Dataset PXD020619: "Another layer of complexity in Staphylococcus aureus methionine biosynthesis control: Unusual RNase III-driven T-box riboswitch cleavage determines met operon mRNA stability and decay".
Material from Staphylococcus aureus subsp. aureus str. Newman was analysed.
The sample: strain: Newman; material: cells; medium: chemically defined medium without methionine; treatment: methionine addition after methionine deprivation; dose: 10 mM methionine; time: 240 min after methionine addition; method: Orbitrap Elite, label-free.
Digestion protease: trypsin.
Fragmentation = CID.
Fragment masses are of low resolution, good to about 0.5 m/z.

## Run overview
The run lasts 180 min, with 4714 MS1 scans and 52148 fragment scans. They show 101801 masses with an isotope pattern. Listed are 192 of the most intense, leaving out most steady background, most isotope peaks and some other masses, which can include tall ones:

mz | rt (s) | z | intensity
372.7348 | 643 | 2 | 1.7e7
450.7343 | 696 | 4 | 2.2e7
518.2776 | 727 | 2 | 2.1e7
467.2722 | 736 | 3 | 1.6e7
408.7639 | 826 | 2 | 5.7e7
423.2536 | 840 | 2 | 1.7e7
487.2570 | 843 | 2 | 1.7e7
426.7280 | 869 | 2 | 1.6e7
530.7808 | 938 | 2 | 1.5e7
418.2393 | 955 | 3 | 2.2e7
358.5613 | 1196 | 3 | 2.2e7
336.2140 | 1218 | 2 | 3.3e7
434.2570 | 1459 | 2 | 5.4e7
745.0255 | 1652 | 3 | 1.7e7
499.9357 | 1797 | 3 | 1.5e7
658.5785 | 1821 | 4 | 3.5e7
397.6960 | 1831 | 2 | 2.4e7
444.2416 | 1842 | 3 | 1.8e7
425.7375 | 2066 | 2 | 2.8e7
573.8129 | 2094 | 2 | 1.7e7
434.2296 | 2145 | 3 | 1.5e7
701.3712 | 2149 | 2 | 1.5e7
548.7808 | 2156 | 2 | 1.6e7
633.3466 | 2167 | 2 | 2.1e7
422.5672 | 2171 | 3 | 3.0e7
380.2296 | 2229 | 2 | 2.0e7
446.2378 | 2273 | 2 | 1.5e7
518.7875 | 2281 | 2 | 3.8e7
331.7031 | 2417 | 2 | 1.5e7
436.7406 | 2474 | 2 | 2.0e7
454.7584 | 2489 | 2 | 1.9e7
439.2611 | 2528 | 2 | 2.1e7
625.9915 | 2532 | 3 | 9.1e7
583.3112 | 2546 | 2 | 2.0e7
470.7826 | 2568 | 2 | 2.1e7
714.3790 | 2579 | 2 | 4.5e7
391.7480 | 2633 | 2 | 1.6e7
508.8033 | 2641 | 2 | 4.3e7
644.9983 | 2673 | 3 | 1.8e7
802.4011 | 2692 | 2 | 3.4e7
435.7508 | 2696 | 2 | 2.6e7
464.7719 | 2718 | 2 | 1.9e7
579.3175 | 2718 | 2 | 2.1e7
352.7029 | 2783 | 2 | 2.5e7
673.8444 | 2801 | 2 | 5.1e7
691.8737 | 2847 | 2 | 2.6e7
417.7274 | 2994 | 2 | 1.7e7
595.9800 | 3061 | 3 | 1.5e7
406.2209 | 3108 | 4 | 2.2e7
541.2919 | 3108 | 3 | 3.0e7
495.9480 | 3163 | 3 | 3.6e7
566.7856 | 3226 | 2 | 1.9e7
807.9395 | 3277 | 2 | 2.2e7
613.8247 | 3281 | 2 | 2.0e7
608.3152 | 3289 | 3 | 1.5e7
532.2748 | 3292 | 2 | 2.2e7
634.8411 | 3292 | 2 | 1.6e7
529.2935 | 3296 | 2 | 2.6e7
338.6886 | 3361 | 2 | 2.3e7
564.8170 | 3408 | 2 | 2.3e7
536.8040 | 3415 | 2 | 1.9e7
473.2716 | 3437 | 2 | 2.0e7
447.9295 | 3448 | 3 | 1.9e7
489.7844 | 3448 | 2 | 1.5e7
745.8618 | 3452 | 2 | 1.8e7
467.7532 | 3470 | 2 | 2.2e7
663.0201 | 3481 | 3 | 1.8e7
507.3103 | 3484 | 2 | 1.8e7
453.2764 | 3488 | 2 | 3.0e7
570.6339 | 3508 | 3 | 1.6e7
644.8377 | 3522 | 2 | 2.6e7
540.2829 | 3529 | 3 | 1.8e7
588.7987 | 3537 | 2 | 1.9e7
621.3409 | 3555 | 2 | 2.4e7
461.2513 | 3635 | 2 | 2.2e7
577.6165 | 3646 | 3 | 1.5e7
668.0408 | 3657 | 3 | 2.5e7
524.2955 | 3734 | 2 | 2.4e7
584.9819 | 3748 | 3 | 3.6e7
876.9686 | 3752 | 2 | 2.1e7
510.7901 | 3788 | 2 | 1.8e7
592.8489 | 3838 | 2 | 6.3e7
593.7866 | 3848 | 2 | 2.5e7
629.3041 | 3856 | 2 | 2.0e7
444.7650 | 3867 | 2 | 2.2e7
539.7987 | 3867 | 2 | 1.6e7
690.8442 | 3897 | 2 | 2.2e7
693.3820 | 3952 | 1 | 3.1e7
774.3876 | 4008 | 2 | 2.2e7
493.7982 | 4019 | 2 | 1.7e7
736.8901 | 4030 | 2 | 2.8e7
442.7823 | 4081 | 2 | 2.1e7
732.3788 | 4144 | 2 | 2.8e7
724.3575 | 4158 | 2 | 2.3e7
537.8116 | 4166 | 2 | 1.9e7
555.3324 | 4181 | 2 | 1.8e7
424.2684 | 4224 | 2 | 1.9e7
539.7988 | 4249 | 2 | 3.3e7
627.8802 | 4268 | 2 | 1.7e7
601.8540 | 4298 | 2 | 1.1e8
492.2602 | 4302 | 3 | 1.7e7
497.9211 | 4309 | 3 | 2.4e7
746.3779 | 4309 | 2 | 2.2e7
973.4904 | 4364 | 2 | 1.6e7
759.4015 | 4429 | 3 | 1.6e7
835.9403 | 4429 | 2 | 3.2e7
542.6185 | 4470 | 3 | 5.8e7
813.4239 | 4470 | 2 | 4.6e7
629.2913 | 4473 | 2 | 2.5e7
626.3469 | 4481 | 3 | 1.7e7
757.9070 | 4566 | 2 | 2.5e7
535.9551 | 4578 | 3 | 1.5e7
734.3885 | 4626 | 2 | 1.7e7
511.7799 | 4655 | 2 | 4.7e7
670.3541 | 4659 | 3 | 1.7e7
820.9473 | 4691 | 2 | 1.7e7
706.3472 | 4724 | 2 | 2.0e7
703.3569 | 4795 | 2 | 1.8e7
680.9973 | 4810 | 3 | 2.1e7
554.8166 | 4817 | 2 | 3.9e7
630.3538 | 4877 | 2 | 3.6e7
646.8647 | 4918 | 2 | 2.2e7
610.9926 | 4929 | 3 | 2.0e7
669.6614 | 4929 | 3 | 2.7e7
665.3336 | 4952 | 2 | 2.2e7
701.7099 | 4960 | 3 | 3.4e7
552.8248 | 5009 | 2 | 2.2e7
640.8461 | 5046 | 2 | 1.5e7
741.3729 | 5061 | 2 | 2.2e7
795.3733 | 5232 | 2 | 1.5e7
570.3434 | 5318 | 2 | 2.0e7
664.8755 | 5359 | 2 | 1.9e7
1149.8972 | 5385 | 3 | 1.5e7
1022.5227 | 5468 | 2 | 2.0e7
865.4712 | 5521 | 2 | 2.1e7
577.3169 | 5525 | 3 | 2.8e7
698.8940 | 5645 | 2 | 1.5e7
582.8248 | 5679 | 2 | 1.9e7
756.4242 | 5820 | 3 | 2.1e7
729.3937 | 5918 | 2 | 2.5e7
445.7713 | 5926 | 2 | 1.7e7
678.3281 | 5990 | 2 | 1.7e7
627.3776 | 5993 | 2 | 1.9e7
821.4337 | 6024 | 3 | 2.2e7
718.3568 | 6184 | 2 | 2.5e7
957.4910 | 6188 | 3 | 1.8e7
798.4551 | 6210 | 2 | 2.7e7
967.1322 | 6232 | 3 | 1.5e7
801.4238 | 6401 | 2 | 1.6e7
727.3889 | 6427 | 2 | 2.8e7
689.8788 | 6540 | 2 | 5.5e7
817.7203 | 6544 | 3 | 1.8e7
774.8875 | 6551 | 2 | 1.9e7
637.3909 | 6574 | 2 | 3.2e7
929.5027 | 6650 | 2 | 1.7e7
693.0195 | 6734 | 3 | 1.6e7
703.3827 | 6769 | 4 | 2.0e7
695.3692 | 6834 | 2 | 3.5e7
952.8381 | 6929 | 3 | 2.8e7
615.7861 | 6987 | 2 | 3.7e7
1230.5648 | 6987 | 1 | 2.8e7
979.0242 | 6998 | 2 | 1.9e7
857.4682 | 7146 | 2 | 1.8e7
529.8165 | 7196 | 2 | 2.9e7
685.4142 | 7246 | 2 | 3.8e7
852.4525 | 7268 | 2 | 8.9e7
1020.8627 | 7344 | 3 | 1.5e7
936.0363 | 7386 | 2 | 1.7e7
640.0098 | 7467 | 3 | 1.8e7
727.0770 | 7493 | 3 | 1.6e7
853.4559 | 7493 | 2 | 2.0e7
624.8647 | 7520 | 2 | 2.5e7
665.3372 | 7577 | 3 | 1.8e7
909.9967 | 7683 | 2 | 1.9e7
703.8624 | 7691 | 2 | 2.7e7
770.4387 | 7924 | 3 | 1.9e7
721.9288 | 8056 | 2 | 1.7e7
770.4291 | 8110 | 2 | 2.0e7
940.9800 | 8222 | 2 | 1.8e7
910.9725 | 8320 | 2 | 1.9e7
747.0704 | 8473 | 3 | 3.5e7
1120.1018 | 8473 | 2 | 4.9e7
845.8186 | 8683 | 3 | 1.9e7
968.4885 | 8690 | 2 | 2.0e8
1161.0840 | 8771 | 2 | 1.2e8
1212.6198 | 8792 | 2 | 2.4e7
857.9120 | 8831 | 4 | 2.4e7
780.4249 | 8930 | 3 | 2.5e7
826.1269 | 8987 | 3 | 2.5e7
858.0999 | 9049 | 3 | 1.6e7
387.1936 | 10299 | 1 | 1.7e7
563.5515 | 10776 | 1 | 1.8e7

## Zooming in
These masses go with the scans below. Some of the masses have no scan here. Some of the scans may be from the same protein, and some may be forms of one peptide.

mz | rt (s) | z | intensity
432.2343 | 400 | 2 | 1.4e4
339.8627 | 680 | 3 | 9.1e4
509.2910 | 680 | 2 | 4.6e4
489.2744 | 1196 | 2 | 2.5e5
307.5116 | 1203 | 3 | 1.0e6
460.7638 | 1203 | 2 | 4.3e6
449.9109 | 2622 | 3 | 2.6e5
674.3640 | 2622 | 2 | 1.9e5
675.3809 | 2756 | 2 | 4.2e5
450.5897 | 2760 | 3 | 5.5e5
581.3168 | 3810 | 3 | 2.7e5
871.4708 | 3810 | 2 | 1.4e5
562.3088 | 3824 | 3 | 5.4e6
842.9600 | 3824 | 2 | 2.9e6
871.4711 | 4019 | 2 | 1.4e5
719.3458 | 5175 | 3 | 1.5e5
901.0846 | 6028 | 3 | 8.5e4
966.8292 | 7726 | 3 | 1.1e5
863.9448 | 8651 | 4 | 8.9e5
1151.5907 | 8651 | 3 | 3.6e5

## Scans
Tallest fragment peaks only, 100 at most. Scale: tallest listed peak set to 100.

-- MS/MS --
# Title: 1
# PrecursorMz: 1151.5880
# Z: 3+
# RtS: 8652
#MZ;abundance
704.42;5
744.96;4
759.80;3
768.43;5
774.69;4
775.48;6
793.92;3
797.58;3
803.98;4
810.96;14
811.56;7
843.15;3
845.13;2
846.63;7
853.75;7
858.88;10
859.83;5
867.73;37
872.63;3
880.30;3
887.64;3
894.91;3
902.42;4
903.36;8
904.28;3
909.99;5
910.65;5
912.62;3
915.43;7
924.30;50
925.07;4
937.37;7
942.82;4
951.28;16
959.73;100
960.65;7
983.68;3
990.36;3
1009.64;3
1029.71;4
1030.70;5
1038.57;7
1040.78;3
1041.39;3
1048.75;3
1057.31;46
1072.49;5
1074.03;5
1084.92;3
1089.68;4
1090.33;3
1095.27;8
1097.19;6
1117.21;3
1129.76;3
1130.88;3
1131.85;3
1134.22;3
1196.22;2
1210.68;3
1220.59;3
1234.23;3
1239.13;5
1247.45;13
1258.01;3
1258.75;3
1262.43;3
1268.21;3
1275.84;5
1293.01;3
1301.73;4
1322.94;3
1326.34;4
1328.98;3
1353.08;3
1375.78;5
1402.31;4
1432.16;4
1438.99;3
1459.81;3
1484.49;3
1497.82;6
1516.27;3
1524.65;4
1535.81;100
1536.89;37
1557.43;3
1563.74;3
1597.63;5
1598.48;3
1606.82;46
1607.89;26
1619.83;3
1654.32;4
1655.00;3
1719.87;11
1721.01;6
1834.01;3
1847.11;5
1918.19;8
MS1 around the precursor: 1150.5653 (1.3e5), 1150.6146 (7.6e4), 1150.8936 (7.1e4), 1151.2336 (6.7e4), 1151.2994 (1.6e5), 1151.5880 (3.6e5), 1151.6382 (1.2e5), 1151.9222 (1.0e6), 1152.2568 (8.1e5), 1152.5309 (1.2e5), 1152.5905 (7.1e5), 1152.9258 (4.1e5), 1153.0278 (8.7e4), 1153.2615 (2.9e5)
Annotation:
704.42: b6
797.58: y6
810.96: b16++
858.88: b17-H2O++ or b17-NH3++
867.73: b17++
912.62: y7
924.30: b18++
959.73: b19++
1057.31: y19-H2O++
1089.68: b21++
1247.45: y22++
1402.31: b26++
1459.81: b27++
1535.81: y12
1536.89: y12 M+1
1606.82: y13
1607.89: y13 M+1
1719.87: y14
1721.01: y14 M+1
1847.11: b18
1918.19: b19
Candidate peptides:
#1 SKLDFLANAPHQGVAALIAPYEYADFDQFLK (99%)
From: Putative TrmH family tRNA/rRNA methyltransferase (NWMN_0494, Q9AGT0) (or a close relative)

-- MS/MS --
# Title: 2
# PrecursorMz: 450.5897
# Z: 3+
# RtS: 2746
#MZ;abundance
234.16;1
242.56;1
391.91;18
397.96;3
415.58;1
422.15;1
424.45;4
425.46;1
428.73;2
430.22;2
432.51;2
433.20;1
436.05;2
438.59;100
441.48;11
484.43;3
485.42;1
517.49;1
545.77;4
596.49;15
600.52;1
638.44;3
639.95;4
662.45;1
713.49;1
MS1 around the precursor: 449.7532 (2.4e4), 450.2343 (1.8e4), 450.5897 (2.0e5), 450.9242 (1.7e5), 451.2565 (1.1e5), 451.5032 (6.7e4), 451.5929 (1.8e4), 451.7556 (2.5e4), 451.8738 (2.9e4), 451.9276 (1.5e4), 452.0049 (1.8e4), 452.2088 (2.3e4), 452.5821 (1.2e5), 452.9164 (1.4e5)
Annotation:
391.91: y11-H2O+++
397.96: y11+++
484.43: y4
545.77: y10++
596.49: y11++
639.95: y12++
Candidate peptides:
#1 ASTGAIEHVPVIR (90%)
From: Putative TrmH family tRNA/rRNA methyltransferase (NWMN_0494, Q9AGT0) (or a close relative)

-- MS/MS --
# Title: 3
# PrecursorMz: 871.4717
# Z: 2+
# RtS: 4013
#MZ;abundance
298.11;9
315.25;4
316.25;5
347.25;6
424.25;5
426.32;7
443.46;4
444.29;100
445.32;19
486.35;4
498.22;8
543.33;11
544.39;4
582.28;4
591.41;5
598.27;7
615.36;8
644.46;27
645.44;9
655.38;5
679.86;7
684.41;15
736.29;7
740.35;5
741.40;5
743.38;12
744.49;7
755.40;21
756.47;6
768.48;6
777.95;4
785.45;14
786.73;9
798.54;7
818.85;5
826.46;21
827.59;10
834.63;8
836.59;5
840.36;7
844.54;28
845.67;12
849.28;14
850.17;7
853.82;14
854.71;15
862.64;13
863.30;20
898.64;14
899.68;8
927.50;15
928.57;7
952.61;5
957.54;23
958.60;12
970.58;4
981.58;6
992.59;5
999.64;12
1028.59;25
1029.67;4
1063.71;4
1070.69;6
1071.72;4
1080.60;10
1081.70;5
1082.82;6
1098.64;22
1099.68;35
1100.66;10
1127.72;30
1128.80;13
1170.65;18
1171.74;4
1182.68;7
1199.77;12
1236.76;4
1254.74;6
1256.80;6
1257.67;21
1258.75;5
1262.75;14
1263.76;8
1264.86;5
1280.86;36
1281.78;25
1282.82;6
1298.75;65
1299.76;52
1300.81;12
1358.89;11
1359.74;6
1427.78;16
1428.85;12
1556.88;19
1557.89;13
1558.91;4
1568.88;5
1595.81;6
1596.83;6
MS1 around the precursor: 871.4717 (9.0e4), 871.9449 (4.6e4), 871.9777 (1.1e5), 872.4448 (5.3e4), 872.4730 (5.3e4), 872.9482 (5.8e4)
Annotation:
298.11: b2-NH3
315.25: b2
347.25: y3
426.32: y4-H2O
444.29: y4
445.32: y4 M+1
486.35: b4
543.33: y5
544.39: y5 M+1
598.27: b5-NH3
615.36: b5
644.46: y6
645.44: y6 M+1
655.38: b6-NH3
743.38: y7
744.49: y7 M+1
768.48: b7-NH3
785.45: b7
844.54: y8
845.67: y8 M+1
862.64: prec-H2O++
898.64: b8
899.68: b8 M+1
957.54: y9
958.60: y9 M+1
981.58: b9-H2O
999.64: b9
1070.69: y10
1071.72: y10 M+1
1080.60: b10-H2O
1098.64: b10
1127.72: y11
1128.80: y11 M+1
1182.68: b11-NH3
1199.77: b11
1256.80: y12
1280.86: b12-H2O
1281.78: b12-H2O M+1
1298.75: b12
1299.76: b12 M+1
1427.78: y14
1428.85: y14 M+1
1556.88: y15
1557.89: y15 M+1
1595.81: b15
1596.83: b15 M+1
Candidate peptides:
#1 (+57.02)-KEGNEGLLTVTVPAEK (65%)
#2 K(+57.02)EGNEGLLTVTVPAEK (20%)
The fragments leave the site open.
From: Trigger factor (tig, P66934)

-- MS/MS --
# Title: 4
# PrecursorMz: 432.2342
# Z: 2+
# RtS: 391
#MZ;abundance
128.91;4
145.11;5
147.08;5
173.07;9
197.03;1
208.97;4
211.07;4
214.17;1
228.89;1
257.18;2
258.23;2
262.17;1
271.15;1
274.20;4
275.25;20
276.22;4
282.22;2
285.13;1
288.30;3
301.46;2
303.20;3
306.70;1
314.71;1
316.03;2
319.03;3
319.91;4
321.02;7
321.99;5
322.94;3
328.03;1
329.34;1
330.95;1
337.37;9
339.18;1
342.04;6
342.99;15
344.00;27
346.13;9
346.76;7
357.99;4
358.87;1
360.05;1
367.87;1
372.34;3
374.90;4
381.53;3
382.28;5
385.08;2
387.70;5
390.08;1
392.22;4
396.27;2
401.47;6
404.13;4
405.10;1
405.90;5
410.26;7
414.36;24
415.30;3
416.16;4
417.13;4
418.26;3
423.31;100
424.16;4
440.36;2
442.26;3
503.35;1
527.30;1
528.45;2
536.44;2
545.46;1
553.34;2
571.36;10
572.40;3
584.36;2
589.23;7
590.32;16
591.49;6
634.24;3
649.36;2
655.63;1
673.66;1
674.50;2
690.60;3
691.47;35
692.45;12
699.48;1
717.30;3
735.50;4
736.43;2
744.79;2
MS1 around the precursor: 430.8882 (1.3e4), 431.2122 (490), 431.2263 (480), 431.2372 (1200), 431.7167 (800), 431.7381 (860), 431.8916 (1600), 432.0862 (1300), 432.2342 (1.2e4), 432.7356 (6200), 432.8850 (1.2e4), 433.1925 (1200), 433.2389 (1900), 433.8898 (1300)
Annotation:
145.11: a2
147.08: y1
173.07: b2
274.20: b3
275.25: y2
337.37: y5-H2O++
346.13: y5++
423.31: prec-H2O++
442.26: b4-H2O
571.36: b5-H2O
572.40: b5-H2O M+1
589.23: b5
590.32: y4
591.49: y4 M+1
691.47: y5
692.45: y5 M+1
717.30: b6
Candidate peptides:
#1 TATWEKK (99%)
From: Trigger factor (tig, P66934)

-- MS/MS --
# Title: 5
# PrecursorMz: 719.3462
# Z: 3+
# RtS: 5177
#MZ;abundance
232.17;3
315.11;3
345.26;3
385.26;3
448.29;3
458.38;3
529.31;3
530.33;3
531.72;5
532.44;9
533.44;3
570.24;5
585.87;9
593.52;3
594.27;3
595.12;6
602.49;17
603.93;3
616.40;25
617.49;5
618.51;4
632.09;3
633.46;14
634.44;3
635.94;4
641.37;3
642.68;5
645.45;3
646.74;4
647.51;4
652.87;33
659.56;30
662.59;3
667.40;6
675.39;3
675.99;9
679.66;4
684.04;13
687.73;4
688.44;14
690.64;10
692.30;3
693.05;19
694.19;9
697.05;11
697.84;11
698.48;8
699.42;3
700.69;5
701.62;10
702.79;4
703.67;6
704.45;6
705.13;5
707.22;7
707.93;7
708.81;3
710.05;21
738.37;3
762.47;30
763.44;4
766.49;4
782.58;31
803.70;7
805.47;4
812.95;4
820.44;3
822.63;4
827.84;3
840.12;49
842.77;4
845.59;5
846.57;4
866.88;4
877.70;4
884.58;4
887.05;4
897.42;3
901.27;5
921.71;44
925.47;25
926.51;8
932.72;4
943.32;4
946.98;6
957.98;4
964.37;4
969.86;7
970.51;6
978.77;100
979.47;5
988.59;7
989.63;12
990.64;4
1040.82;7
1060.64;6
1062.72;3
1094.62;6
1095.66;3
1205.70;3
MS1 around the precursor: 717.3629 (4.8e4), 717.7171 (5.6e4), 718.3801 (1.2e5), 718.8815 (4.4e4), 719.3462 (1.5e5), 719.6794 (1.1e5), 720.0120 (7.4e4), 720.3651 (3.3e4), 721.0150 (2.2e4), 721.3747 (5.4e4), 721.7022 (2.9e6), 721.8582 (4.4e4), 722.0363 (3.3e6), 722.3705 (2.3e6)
Annotation:
315.11: b3
385.26: y3
532.44: y4
533.44: y4 M+1
616.40: b10++ or y5-NH3
633.46: y5
634.44: y5 M+1
652.87: y15+++
659.56: y10++
690.64: y16+++
762.47: y6
763.44: y6 M+1
782.58: y12++
840.12: y13++
921.71: y14++
925.47: y7
926.51: y7 M+1
978.77: y15++
1062.72: y8
1094.62: b9
1095.66: b9 M+1
Candidate peptides:
#1 SLNYDMDRVHYETFIPR (99%)
From: nitric oxide dioxygenase (NWMN_0175, A0A0H3K6G1)

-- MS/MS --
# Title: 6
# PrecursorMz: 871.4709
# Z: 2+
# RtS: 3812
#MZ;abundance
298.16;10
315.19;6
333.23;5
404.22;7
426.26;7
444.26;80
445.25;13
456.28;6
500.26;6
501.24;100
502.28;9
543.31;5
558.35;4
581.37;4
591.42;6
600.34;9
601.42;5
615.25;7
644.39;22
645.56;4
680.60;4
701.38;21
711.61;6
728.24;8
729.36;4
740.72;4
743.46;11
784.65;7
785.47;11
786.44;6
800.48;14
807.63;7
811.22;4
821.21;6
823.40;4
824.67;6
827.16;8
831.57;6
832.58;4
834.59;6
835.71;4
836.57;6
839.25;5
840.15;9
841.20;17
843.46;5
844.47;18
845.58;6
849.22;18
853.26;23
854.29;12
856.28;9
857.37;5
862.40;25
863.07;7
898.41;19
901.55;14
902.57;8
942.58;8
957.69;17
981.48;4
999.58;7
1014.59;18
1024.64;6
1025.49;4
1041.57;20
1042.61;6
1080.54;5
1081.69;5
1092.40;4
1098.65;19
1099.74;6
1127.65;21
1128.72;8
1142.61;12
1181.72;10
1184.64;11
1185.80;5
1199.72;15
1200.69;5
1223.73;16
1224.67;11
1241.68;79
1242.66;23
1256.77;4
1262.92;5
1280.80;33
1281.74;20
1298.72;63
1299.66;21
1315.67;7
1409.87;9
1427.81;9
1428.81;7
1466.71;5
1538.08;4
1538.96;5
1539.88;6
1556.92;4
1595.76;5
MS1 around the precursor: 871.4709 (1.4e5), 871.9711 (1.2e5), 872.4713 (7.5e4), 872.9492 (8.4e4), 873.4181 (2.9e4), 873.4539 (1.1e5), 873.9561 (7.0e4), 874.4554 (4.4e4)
Annotation:
298.16: b2-NH3
315.19: b2
426.26: y4-H2O
444.26: y4
445.25: y4 M+1
543.31: y5
600.34: b11++
615.25: b5
644.39: y6
645.56: y6 M+1
743.46: y7
785.47: b7
786.44: b7 M+1
844.47: y8
845.58: y8 M+1
862.40: prec-H2O++
898.41: b8
957.69: y9
981.48: b9-H2O
999.58: b9
1080.54: b10-H2O
1098.65: b10
1099.74: b10 M+1
1127.65: y11
1128.72: y11 M+1
1181.72: b11-H2O
1199.72: b11
1200.69: b11 M+1
1256.77: y12
1280.80: b12-H2O
1281.74: b12-H2O M+1
1298.72: b12
1299.66: b12 M+1
1409.87: y14-H2O
1427.81: y14
1428.81: y14 M+1
1466.71: b14
1539.88: y15-NH3
1556.92: y15
1595.76: b15
Candidate peptides:
#1 K(+57.02)EGNEGLLTVTVPAEK (35%)
#2 (+57.02)-KEGNEGLLTVTVPAEK (25%)
#3 KE(+57.02)GNEGLLTVTVPAEK (10%)
The fragments leave the site open.
From: Trigger factor (tig, P66934), if the peptide is right

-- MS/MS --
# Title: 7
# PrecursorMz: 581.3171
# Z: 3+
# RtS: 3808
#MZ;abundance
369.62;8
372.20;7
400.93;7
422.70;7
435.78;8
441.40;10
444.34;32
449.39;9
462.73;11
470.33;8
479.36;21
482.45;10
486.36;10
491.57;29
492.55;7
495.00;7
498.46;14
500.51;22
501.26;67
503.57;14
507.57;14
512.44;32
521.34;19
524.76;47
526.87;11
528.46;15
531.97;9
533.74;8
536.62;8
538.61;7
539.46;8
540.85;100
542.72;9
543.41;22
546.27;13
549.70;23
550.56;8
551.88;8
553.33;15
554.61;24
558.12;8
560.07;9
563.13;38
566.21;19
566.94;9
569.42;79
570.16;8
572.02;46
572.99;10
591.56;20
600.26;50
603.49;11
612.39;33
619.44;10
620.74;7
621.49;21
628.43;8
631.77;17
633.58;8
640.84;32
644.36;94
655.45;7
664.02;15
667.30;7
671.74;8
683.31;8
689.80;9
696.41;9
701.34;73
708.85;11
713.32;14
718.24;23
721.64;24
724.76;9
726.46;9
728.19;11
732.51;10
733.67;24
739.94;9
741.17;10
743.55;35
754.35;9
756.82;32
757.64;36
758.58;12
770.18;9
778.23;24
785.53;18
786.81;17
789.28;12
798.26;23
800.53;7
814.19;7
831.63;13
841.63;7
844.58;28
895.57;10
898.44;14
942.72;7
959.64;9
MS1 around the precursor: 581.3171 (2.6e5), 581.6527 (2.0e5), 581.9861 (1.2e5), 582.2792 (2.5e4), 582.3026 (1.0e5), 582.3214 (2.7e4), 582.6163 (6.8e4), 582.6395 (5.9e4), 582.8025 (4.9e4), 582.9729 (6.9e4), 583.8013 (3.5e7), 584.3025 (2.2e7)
Annotation:
372.20: b3
444.34: y4
479.36: y9++
486.36: b4
500.51: b9++
543.41: y5
600.26: b11++
644.36: y6
655.45: b6-NH3
743.55: y7
785.53: b7
844.58: y8
898.44: b8
Candidate peptides:
#1 (+57.02)-KEGNEGLLTVTVPAEK (45%)
#2 K(+57.02)EGNEGLLTVTVPAEK (10%)
The fragments leave the site open.
From: Trigger factor (tig, P66934), if the peptide is right

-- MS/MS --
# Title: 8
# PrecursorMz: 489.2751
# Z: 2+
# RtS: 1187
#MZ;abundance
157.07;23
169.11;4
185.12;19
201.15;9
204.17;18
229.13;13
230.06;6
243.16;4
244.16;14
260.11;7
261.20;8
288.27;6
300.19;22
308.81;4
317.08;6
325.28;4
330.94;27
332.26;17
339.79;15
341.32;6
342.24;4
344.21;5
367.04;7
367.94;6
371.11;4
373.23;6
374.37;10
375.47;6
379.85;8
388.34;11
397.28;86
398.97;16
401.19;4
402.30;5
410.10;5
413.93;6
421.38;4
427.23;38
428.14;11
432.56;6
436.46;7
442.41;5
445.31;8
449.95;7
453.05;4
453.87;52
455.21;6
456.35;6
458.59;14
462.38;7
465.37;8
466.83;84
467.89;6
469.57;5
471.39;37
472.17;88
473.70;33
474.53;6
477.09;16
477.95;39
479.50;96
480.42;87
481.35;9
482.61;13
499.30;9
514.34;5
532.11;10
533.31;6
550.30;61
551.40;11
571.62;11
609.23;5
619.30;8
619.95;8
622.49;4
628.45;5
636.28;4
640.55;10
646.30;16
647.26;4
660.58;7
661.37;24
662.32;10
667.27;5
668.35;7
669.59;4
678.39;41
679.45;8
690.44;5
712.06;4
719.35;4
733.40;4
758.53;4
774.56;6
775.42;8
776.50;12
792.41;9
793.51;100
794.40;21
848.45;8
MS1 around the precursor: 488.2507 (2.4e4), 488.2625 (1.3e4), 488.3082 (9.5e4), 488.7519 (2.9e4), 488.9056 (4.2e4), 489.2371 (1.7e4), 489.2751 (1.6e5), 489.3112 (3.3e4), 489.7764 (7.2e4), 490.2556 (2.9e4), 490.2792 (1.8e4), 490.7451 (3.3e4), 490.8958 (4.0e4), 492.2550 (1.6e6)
Annotation: none made
Candidate peptides: unknown

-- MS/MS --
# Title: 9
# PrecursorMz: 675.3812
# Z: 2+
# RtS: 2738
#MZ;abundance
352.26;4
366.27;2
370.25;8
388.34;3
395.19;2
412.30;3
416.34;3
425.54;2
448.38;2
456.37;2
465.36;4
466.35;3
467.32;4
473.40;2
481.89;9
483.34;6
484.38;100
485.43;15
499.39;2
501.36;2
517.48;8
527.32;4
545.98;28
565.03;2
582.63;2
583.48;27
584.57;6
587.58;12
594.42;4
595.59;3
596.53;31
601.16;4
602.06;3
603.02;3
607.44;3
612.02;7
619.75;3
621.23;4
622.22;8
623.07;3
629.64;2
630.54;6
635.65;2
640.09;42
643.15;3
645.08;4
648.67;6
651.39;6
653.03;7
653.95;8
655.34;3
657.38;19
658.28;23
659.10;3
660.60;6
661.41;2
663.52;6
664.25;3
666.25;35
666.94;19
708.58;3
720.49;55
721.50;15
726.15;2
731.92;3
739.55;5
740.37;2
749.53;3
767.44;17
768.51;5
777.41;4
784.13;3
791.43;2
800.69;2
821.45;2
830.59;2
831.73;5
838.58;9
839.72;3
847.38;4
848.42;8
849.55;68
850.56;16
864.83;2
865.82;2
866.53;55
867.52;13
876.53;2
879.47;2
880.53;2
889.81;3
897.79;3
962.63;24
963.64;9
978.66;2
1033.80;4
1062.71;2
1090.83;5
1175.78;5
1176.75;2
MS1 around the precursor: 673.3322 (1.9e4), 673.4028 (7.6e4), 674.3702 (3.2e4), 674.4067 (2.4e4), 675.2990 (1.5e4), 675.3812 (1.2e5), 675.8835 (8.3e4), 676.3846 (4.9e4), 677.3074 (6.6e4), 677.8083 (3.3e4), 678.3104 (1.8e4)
The same neutral mass as scan 2, in a different charge state and at about the same time. Recurring here: scan 2's y4, y10++, y11++ and y12++.
Annotation:
388.34: b5
467.32: y4-NH3
481.89: y8++
483.34: b6-H2O
484.38: y4
485.43: y4 M+1
501.36: b6
545.98: y10++
583.48: y5
584.57: y5 M+1
587.58: y11-H2O++
596.53: y11++
640.09: y12++
666.25: prec-H2O++
720.49: y6
721.50: y6 M+1
767.44: b8
768.51: b8 M+1
848.42: b9-H2O
849.55: y7
850.56: y7 M+1
866.53: b9
867.52: b9 M+1
962.63: y8
1062.71: b11
1175.78: b12
1176.75: b12 M+1
Candidate peptides:
#1 ASTGAIEHVPVIR (99%)
From: Putative TrmH family tRNA/rRNA methyltransferase (NWMN_0494, Q9AGT0) (or a close relative)

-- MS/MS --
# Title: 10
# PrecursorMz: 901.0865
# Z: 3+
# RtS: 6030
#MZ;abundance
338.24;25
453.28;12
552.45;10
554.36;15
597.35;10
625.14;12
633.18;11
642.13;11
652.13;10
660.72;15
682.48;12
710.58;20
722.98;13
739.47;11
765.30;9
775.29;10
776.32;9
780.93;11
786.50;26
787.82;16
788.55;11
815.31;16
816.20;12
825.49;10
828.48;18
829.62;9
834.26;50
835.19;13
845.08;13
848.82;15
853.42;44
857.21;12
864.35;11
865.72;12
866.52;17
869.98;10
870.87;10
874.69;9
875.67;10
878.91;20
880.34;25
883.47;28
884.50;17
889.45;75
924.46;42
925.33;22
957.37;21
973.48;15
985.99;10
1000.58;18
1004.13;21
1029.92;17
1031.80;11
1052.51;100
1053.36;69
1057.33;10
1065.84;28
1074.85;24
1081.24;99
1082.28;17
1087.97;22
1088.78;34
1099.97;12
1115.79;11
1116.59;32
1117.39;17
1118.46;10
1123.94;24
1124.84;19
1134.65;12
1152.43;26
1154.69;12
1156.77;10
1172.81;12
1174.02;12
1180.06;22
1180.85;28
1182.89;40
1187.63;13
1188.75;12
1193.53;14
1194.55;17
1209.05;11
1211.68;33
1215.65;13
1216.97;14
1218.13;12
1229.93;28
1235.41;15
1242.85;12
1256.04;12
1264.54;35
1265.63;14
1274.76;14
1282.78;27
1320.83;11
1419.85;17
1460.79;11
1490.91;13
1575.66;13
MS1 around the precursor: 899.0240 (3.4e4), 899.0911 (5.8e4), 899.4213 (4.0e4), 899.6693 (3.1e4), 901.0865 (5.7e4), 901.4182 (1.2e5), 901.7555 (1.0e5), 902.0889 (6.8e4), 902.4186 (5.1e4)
Annotation:
338.24: y2
453.28: y3
554.36: y4 or b5-H2O
625.14: y5
642.13: y12++
682.48: b6-H2O or y13-H2O++
710.58: b12++
739.47: y6
853.42: y7
889.45: b16++
924.46: y8
1065.84: y19++ or b20-H2O++
1074.85: b20++
1134.65: b10
1154.69: y10
1182.89: b22++
1193.53: y11-H2O
1194.55: y11-NH3
1211.68: y11
1264.54: b23++
1282.78: y12
1320.83: b11
1419.85: b12
Candidate peptides:
#1 TIDELKDN(+0.98)GFWVAGTEANNATDYR (85%)
From: Putative TrmH family tRNA/rRNA methyltransferase (NWMN_0494, Q9AGT0) (or a close relative)

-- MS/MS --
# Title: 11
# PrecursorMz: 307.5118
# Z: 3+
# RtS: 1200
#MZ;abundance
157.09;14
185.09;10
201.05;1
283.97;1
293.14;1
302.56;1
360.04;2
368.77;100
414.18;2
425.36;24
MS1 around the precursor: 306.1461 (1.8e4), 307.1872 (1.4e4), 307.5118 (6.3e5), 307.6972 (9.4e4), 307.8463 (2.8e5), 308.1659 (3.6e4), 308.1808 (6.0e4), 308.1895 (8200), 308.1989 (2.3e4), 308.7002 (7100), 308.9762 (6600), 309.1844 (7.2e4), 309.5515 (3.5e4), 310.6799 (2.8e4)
Annotation:
157.09: a2
185.09: b2
368.77: y6++
425.36: y7++
Candidate peptides:
#1 ALDQAFKK (90%)
From: Trigger factor (tig, P66934)

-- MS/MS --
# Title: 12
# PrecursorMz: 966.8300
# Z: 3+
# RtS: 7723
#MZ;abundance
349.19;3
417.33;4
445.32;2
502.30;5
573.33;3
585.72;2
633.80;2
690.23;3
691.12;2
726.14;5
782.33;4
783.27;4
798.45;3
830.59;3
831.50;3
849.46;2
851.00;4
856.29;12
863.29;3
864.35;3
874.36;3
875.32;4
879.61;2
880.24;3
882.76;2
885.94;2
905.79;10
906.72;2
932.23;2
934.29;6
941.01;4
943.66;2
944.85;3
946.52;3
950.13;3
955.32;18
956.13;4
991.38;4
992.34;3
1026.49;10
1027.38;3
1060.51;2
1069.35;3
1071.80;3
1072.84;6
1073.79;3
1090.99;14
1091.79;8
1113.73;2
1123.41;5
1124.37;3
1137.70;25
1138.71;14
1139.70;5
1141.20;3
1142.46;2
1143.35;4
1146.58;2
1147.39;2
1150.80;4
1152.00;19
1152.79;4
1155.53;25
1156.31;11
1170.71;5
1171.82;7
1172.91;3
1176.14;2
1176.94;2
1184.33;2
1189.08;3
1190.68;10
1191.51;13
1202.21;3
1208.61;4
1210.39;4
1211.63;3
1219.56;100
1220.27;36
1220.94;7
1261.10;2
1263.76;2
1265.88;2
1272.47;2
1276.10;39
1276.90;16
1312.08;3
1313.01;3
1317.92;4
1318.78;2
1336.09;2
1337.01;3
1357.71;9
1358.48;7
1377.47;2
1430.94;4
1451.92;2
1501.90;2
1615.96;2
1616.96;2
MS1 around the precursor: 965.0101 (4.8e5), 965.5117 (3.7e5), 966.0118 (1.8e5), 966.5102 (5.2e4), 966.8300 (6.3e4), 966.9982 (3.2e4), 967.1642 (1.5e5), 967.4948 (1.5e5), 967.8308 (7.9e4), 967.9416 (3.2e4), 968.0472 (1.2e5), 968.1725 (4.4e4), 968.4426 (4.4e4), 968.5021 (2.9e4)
Annotation:
349.19: b3
798.45: y7
856.29: y15++
905.79: y16++
1026.49: y18++
1090.99: y19++
1137.70: y10
1138.71: y10 M+1
1155.53: y20++
1190.68: y21++
1219.56: y22++
1276.10: y23++
Candidate peptides:
#1 QGYIGAEELQVFLANKPEIYIC(+57.02)GGTK (99%)
From: nitric oxide dioxygenase (NWMN_0175, A0A0H3K6G1)

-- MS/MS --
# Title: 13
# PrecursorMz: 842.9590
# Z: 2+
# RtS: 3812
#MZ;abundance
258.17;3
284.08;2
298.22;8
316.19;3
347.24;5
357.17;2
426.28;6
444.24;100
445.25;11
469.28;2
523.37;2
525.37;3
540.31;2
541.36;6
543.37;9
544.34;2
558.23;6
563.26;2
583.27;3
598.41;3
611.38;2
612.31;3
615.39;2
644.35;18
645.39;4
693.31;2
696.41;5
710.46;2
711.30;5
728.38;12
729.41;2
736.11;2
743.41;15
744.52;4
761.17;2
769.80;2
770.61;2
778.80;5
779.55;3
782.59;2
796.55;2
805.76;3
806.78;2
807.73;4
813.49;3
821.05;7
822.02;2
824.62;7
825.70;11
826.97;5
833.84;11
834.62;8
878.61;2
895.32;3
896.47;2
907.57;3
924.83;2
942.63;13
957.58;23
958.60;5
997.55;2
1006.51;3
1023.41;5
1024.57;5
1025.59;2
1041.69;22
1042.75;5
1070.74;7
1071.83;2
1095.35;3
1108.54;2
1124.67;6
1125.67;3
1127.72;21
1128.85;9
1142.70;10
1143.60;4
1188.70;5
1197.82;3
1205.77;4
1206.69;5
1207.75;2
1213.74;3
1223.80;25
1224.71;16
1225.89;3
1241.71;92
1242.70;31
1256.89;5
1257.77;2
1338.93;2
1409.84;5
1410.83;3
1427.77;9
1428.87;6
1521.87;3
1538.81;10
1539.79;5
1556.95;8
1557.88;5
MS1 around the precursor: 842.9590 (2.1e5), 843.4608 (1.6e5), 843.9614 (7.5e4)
Annotation:
298.22: b3-NH3
347.24: y3
426.28: y4-H2O
444.24: y4
445.25: y4 M+1
525.37: y5-H2O
540.31: b5-H2O
541.36: b5-NH3
543.37: y5
544.34: y5 M+1
558.23: b5
598.41: b6-NH3
615.39: b6
644.35: y6
645.39: y6 M+1
710.46: b7-H2O
711.30: b7-NH3
728.38: b7
729.41: b7 M+1
743.41: y7
744.52: y7 M+1
813.49: a8
833.84: prec-H2O++
942.63: b9
957.58: y9
958.60: y9 M+1
1041.69: b10
1042.75: b10 M+1
1070.74: y10
1071.83: y10 M+1
1124.67: b11-H2O
1127.72: y11
1128.85: y11 M+1
1142.70: b11
1143.60: b11 M+1
1213.74: a12
1223.80: b12-H2O
1241.71: b12
1242.70: b12 M+1
1256.89: y12
1257.77: y12 M+1
1427.77: y14
1428.87: y14 M+1
1521.87: b15-NH3
1538.81: b15
1556.95: y15
1557.88: y15 M+1
Candidate peptides:
#1 KEGNEGLLTVTVPAEK (99%)
From: Trigger factor (tig, P66934)

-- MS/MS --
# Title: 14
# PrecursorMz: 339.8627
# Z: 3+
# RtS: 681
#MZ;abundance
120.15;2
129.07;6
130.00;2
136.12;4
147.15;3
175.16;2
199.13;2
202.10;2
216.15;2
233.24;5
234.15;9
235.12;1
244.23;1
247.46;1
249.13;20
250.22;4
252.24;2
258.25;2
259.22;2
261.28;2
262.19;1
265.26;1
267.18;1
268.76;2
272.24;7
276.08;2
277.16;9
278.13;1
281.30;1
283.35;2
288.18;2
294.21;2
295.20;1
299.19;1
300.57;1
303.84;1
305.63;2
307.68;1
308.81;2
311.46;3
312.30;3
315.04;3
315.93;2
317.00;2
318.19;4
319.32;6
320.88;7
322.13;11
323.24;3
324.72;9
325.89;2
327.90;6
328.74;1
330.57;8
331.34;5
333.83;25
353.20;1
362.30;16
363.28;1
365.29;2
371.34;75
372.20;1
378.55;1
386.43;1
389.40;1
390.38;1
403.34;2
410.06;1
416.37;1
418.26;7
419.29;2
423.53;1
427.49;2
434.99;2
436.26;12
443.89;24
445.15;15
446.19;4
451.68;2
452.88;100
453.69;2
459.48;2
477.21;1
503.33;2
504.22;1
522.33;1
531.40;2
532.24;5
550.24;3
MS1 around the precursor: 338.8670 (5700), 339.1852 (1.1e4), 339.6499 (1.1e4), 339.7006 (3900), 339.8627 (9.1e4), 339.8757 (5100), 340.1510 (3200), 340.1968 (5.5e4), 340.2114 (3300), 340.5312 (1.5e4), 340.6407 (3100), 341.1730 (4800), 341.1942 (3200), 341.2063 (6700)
Annotation:
136.12: immonium Y
147.15: y1
249.13: a2 or b4-H2O++
252.24: y4++
258.25: b4++
277.16: b2
320.88: y5++
333.83: prec-H2O+++
362.30: y6-H2O++
371.34: y6++
436.26: b7++
443.89: y7-H2O++
452.88: y7++
Candidate peptides:
#1 LYTHLKDK (99%)
From: nitric oxide dioxygenase (NWMN_0175, A0A0H3K6G1)

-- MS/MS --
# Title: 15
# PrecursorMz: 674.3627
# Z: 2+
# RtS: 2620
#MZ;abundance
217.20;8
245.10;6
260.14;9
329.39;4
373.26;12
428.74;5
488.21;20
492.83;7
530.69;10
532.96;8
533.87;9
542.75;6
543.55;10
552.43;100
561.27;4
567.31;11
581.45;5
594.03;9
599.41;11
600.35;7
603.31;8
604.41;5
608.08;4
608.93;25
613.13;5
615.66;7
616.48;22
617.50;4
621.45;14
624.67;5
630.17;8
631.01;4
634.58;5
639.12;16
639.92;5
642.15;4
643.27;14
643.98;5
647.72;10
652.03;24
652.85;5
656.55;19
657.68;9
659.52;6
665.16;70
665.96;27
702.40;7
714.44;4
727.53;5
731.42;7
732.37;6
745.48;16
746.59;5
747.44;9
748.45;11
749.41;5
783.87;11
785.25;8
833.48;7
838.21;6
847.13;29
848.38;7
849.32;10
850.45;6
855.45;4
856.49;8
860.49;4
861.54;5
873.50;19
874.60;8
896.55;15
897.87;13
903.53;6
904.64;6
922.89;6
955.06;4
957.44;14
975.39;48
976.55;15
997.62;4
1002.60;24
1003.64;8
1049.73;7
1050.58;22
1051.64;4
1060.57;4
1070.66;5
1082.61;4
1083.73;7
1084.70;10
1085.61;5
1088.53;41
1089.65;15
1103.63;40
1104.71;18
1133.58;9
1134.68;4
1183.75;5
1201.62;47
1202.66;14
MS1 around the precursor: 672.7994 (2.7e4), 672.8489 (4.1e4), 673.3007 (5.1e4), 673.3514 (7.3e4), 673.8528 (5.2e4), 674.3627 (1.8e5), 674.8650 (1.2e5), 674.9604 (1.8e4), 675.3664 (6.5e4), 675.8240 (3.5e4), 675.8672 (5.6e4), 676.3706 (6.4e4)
Annotation:
217.20: a2
245.10: b2
260.14: y2
373.26: y3
488.21: y4 or b8++
552.43: y9++
599.41: y5-NH3
603.31: b5
608.93: y10++
616.48: y5
617.50: y5 M+1
665.16: prec-H2O++
727.53: y6-H2O
732.37: b6
745.48: y6
746.59: y6 M+1
855.45: y7-H2O
856.49: y7-NH3
860.49: b7
873.50: y7
874.60: y7 M+1
957.44: b8-H2O
975.39: b8
976.55: b8 M+1
1002.60: y8
1003.64: y8 M+1
1060.57: a9
1088.53: b9
1089.65: b9 M+1
1103.63: y9
1104.71: y9 M+1
1201.62: b10
1202.66: b10 M+1
Candidate peptides:
#1 MLTEQEKDIIK (99%)
From: nitric oxide dioxygenase (NWMN_0175, A0A0H3K6G1)

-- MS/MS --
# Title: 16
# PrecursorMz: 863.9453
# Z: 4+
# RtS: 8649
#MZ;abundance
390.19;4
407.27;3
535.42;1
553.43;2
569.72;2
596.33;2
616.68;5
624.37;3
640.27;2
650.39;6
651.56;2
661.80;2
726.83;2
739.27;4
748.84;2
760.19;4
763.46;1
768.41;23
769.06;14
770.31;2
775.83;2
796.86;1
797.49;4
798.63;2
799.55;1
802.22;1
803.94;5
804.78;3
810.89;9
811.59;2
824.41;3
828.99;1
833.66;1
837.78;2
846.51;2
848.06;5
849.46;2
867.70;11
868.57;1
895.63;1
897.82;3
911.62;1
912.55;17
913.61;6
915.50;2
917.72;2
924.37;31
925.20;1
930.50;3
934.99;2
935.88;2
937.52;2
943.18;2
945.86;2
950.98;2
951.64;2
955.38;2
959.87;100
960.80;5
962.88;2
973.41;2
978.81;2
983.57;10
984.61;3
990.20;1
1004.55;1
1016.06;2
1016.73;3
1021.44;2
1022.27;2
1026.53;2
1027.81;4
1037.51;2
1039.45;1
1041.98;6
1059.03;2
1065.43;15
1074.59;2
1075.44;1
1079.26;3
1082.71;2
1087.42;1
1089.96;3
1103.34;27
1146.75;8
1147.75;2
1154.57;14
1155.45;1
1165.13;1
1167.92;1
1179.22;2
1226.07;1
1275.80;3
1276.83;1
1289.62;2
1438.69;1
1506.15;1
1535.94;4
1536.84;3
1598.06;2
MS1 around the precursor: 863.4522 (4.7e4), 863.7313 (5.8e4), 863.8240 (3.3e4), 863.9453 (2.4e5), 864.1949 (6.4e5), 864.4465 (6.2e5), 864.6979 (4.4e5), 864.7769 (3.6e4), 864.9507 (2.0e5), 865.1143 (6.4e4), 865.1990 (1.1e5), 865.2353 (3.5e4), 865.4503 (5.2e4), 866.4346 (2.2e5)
The same neutral mass as scan 1, in a different charge state and at about the same time. The peaks in common include that scan's b16++, b17++, b18++, b19++, y6, y7 and y12.
Annotation:
407.27: y3
650.39: y5
651.56: y5 M+1
768.41: y12++
797.49: y6
798.63: y6 M+1
803.94: y13++
810.89: b16++
867.70: b17++
912.55: y7
913.61: y7 M+1
924.37: b18++
959.87: b19++
983.57: y8
984.61: y8 M+1
1065.43: b29+++
1103.34: b30+++
1146.75: y9
1147.75: y9 M+1
1154.57: b22++
1275.80: y10
1276.83: y10 M+1
1535.94: y12
1536.84: y12 M+1
Candidate peptides:
#1 SKLDFLANAPHQGVAALIAPYEYADFDQFLK (99%)
From: Putative TrmH family tRNA/rRNA methyltransferase (NWMN_0494, Q9AGT0) (or a close relative)

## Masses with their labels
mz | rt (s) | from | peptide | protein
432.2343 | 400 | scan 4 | TATWEKK | tig
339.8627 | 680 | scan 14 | LYTHLKDK | nitric oxide dioxygenase (A0A0H3K6G1)
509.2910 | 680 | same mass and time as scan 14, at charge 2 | LYTHLKDK | nitric oxide dioxygenase (A0A0H3K6G1)
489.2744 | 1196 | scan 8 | unlabelled | -
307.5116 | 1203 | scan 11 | ALDQAFKK | tig
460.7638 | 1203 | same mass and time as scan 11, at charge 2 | ALDQAFKK | tig
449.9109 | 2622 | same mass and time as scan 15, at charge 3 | MLTEQEKDIIK | nitric oxide dioxygenase (A0A0H3K6G1)
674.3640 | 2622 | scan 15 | MLTEQEKDIIK | nitric oxide dioxygenase (A0A0H3K6G1)
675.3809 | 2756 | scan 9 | ASTGAIEHVPVIR | NWMN_0494 (or a close relative)
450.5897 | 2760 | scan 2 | ASTGAIEHVPVIR | NWMN_0494 (or a close relative)
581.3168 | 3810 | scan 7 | (+57.02)-KEGNEGLLTVTVPAEK (only a guess) | tig, if the peptide is right
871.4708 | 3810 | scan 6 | K(+57.02)EGNEGLLTVTVPAEK (only a guess) | tig, if the peptide is right
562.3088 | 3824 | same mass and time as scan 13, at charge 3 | KEGNEGLLTVTVPAEK | tig
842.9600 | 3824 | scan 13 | KEGNEGLLTVTVPAEK | tig
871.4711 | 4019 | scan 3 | (+57.02)-KEGNEGLLTVTVPAEK (site uncertain) | tig
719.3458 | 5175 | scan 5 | SLNYDMDRVHYETFIPR | nitric oxide dioxygenase (A0A0H3K6G1)
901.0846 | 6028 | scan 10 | TIDELKDN(+0.98)GFWVAGTEANNATDYR | NWMN_0494 (or a close relative)
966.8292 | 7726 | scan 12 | QGYIGAEELQVFLANKPEIYIC(+57.02)GGTK | nitric oxide dioxygenase (A0A0H3K6G1)
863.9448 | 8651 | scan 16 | SKLDFLANAPHQGVAALIAPYEYADFDQFLK | NWMN_0494 (or a close relative)
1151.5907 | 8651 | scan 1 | SKLDFLANAPHQGVAALIAPYEYADFDQFLK | NWMN_0494 (or a close relative)

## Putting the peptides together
- Scans 1, 2, 9, 10 and 16: 3 peptides of Putative TrmH family tRNA/rRNA methyltransferase (NWMN_0494, Q9AGT0). These scans cover residues 56-86, 141-153 and 160-183 of its 248 residues. Each could also come from a close relative.
- Scans 3, 4, 11 and 13: 3 peptides of Trigger factor (tig, P66934). These scans cover residues 2-23 and 27-34 of its 433 residues. Scans 6 and 7 may belong here too.
- Scans 5, 12, 14 and 15: 4 peptides of nitric oxide dioxygenase (NWMN_0175, A0A0H3K6G1). These scans cover residues 1-11, 316-349 and 360-376 of its 381 residues.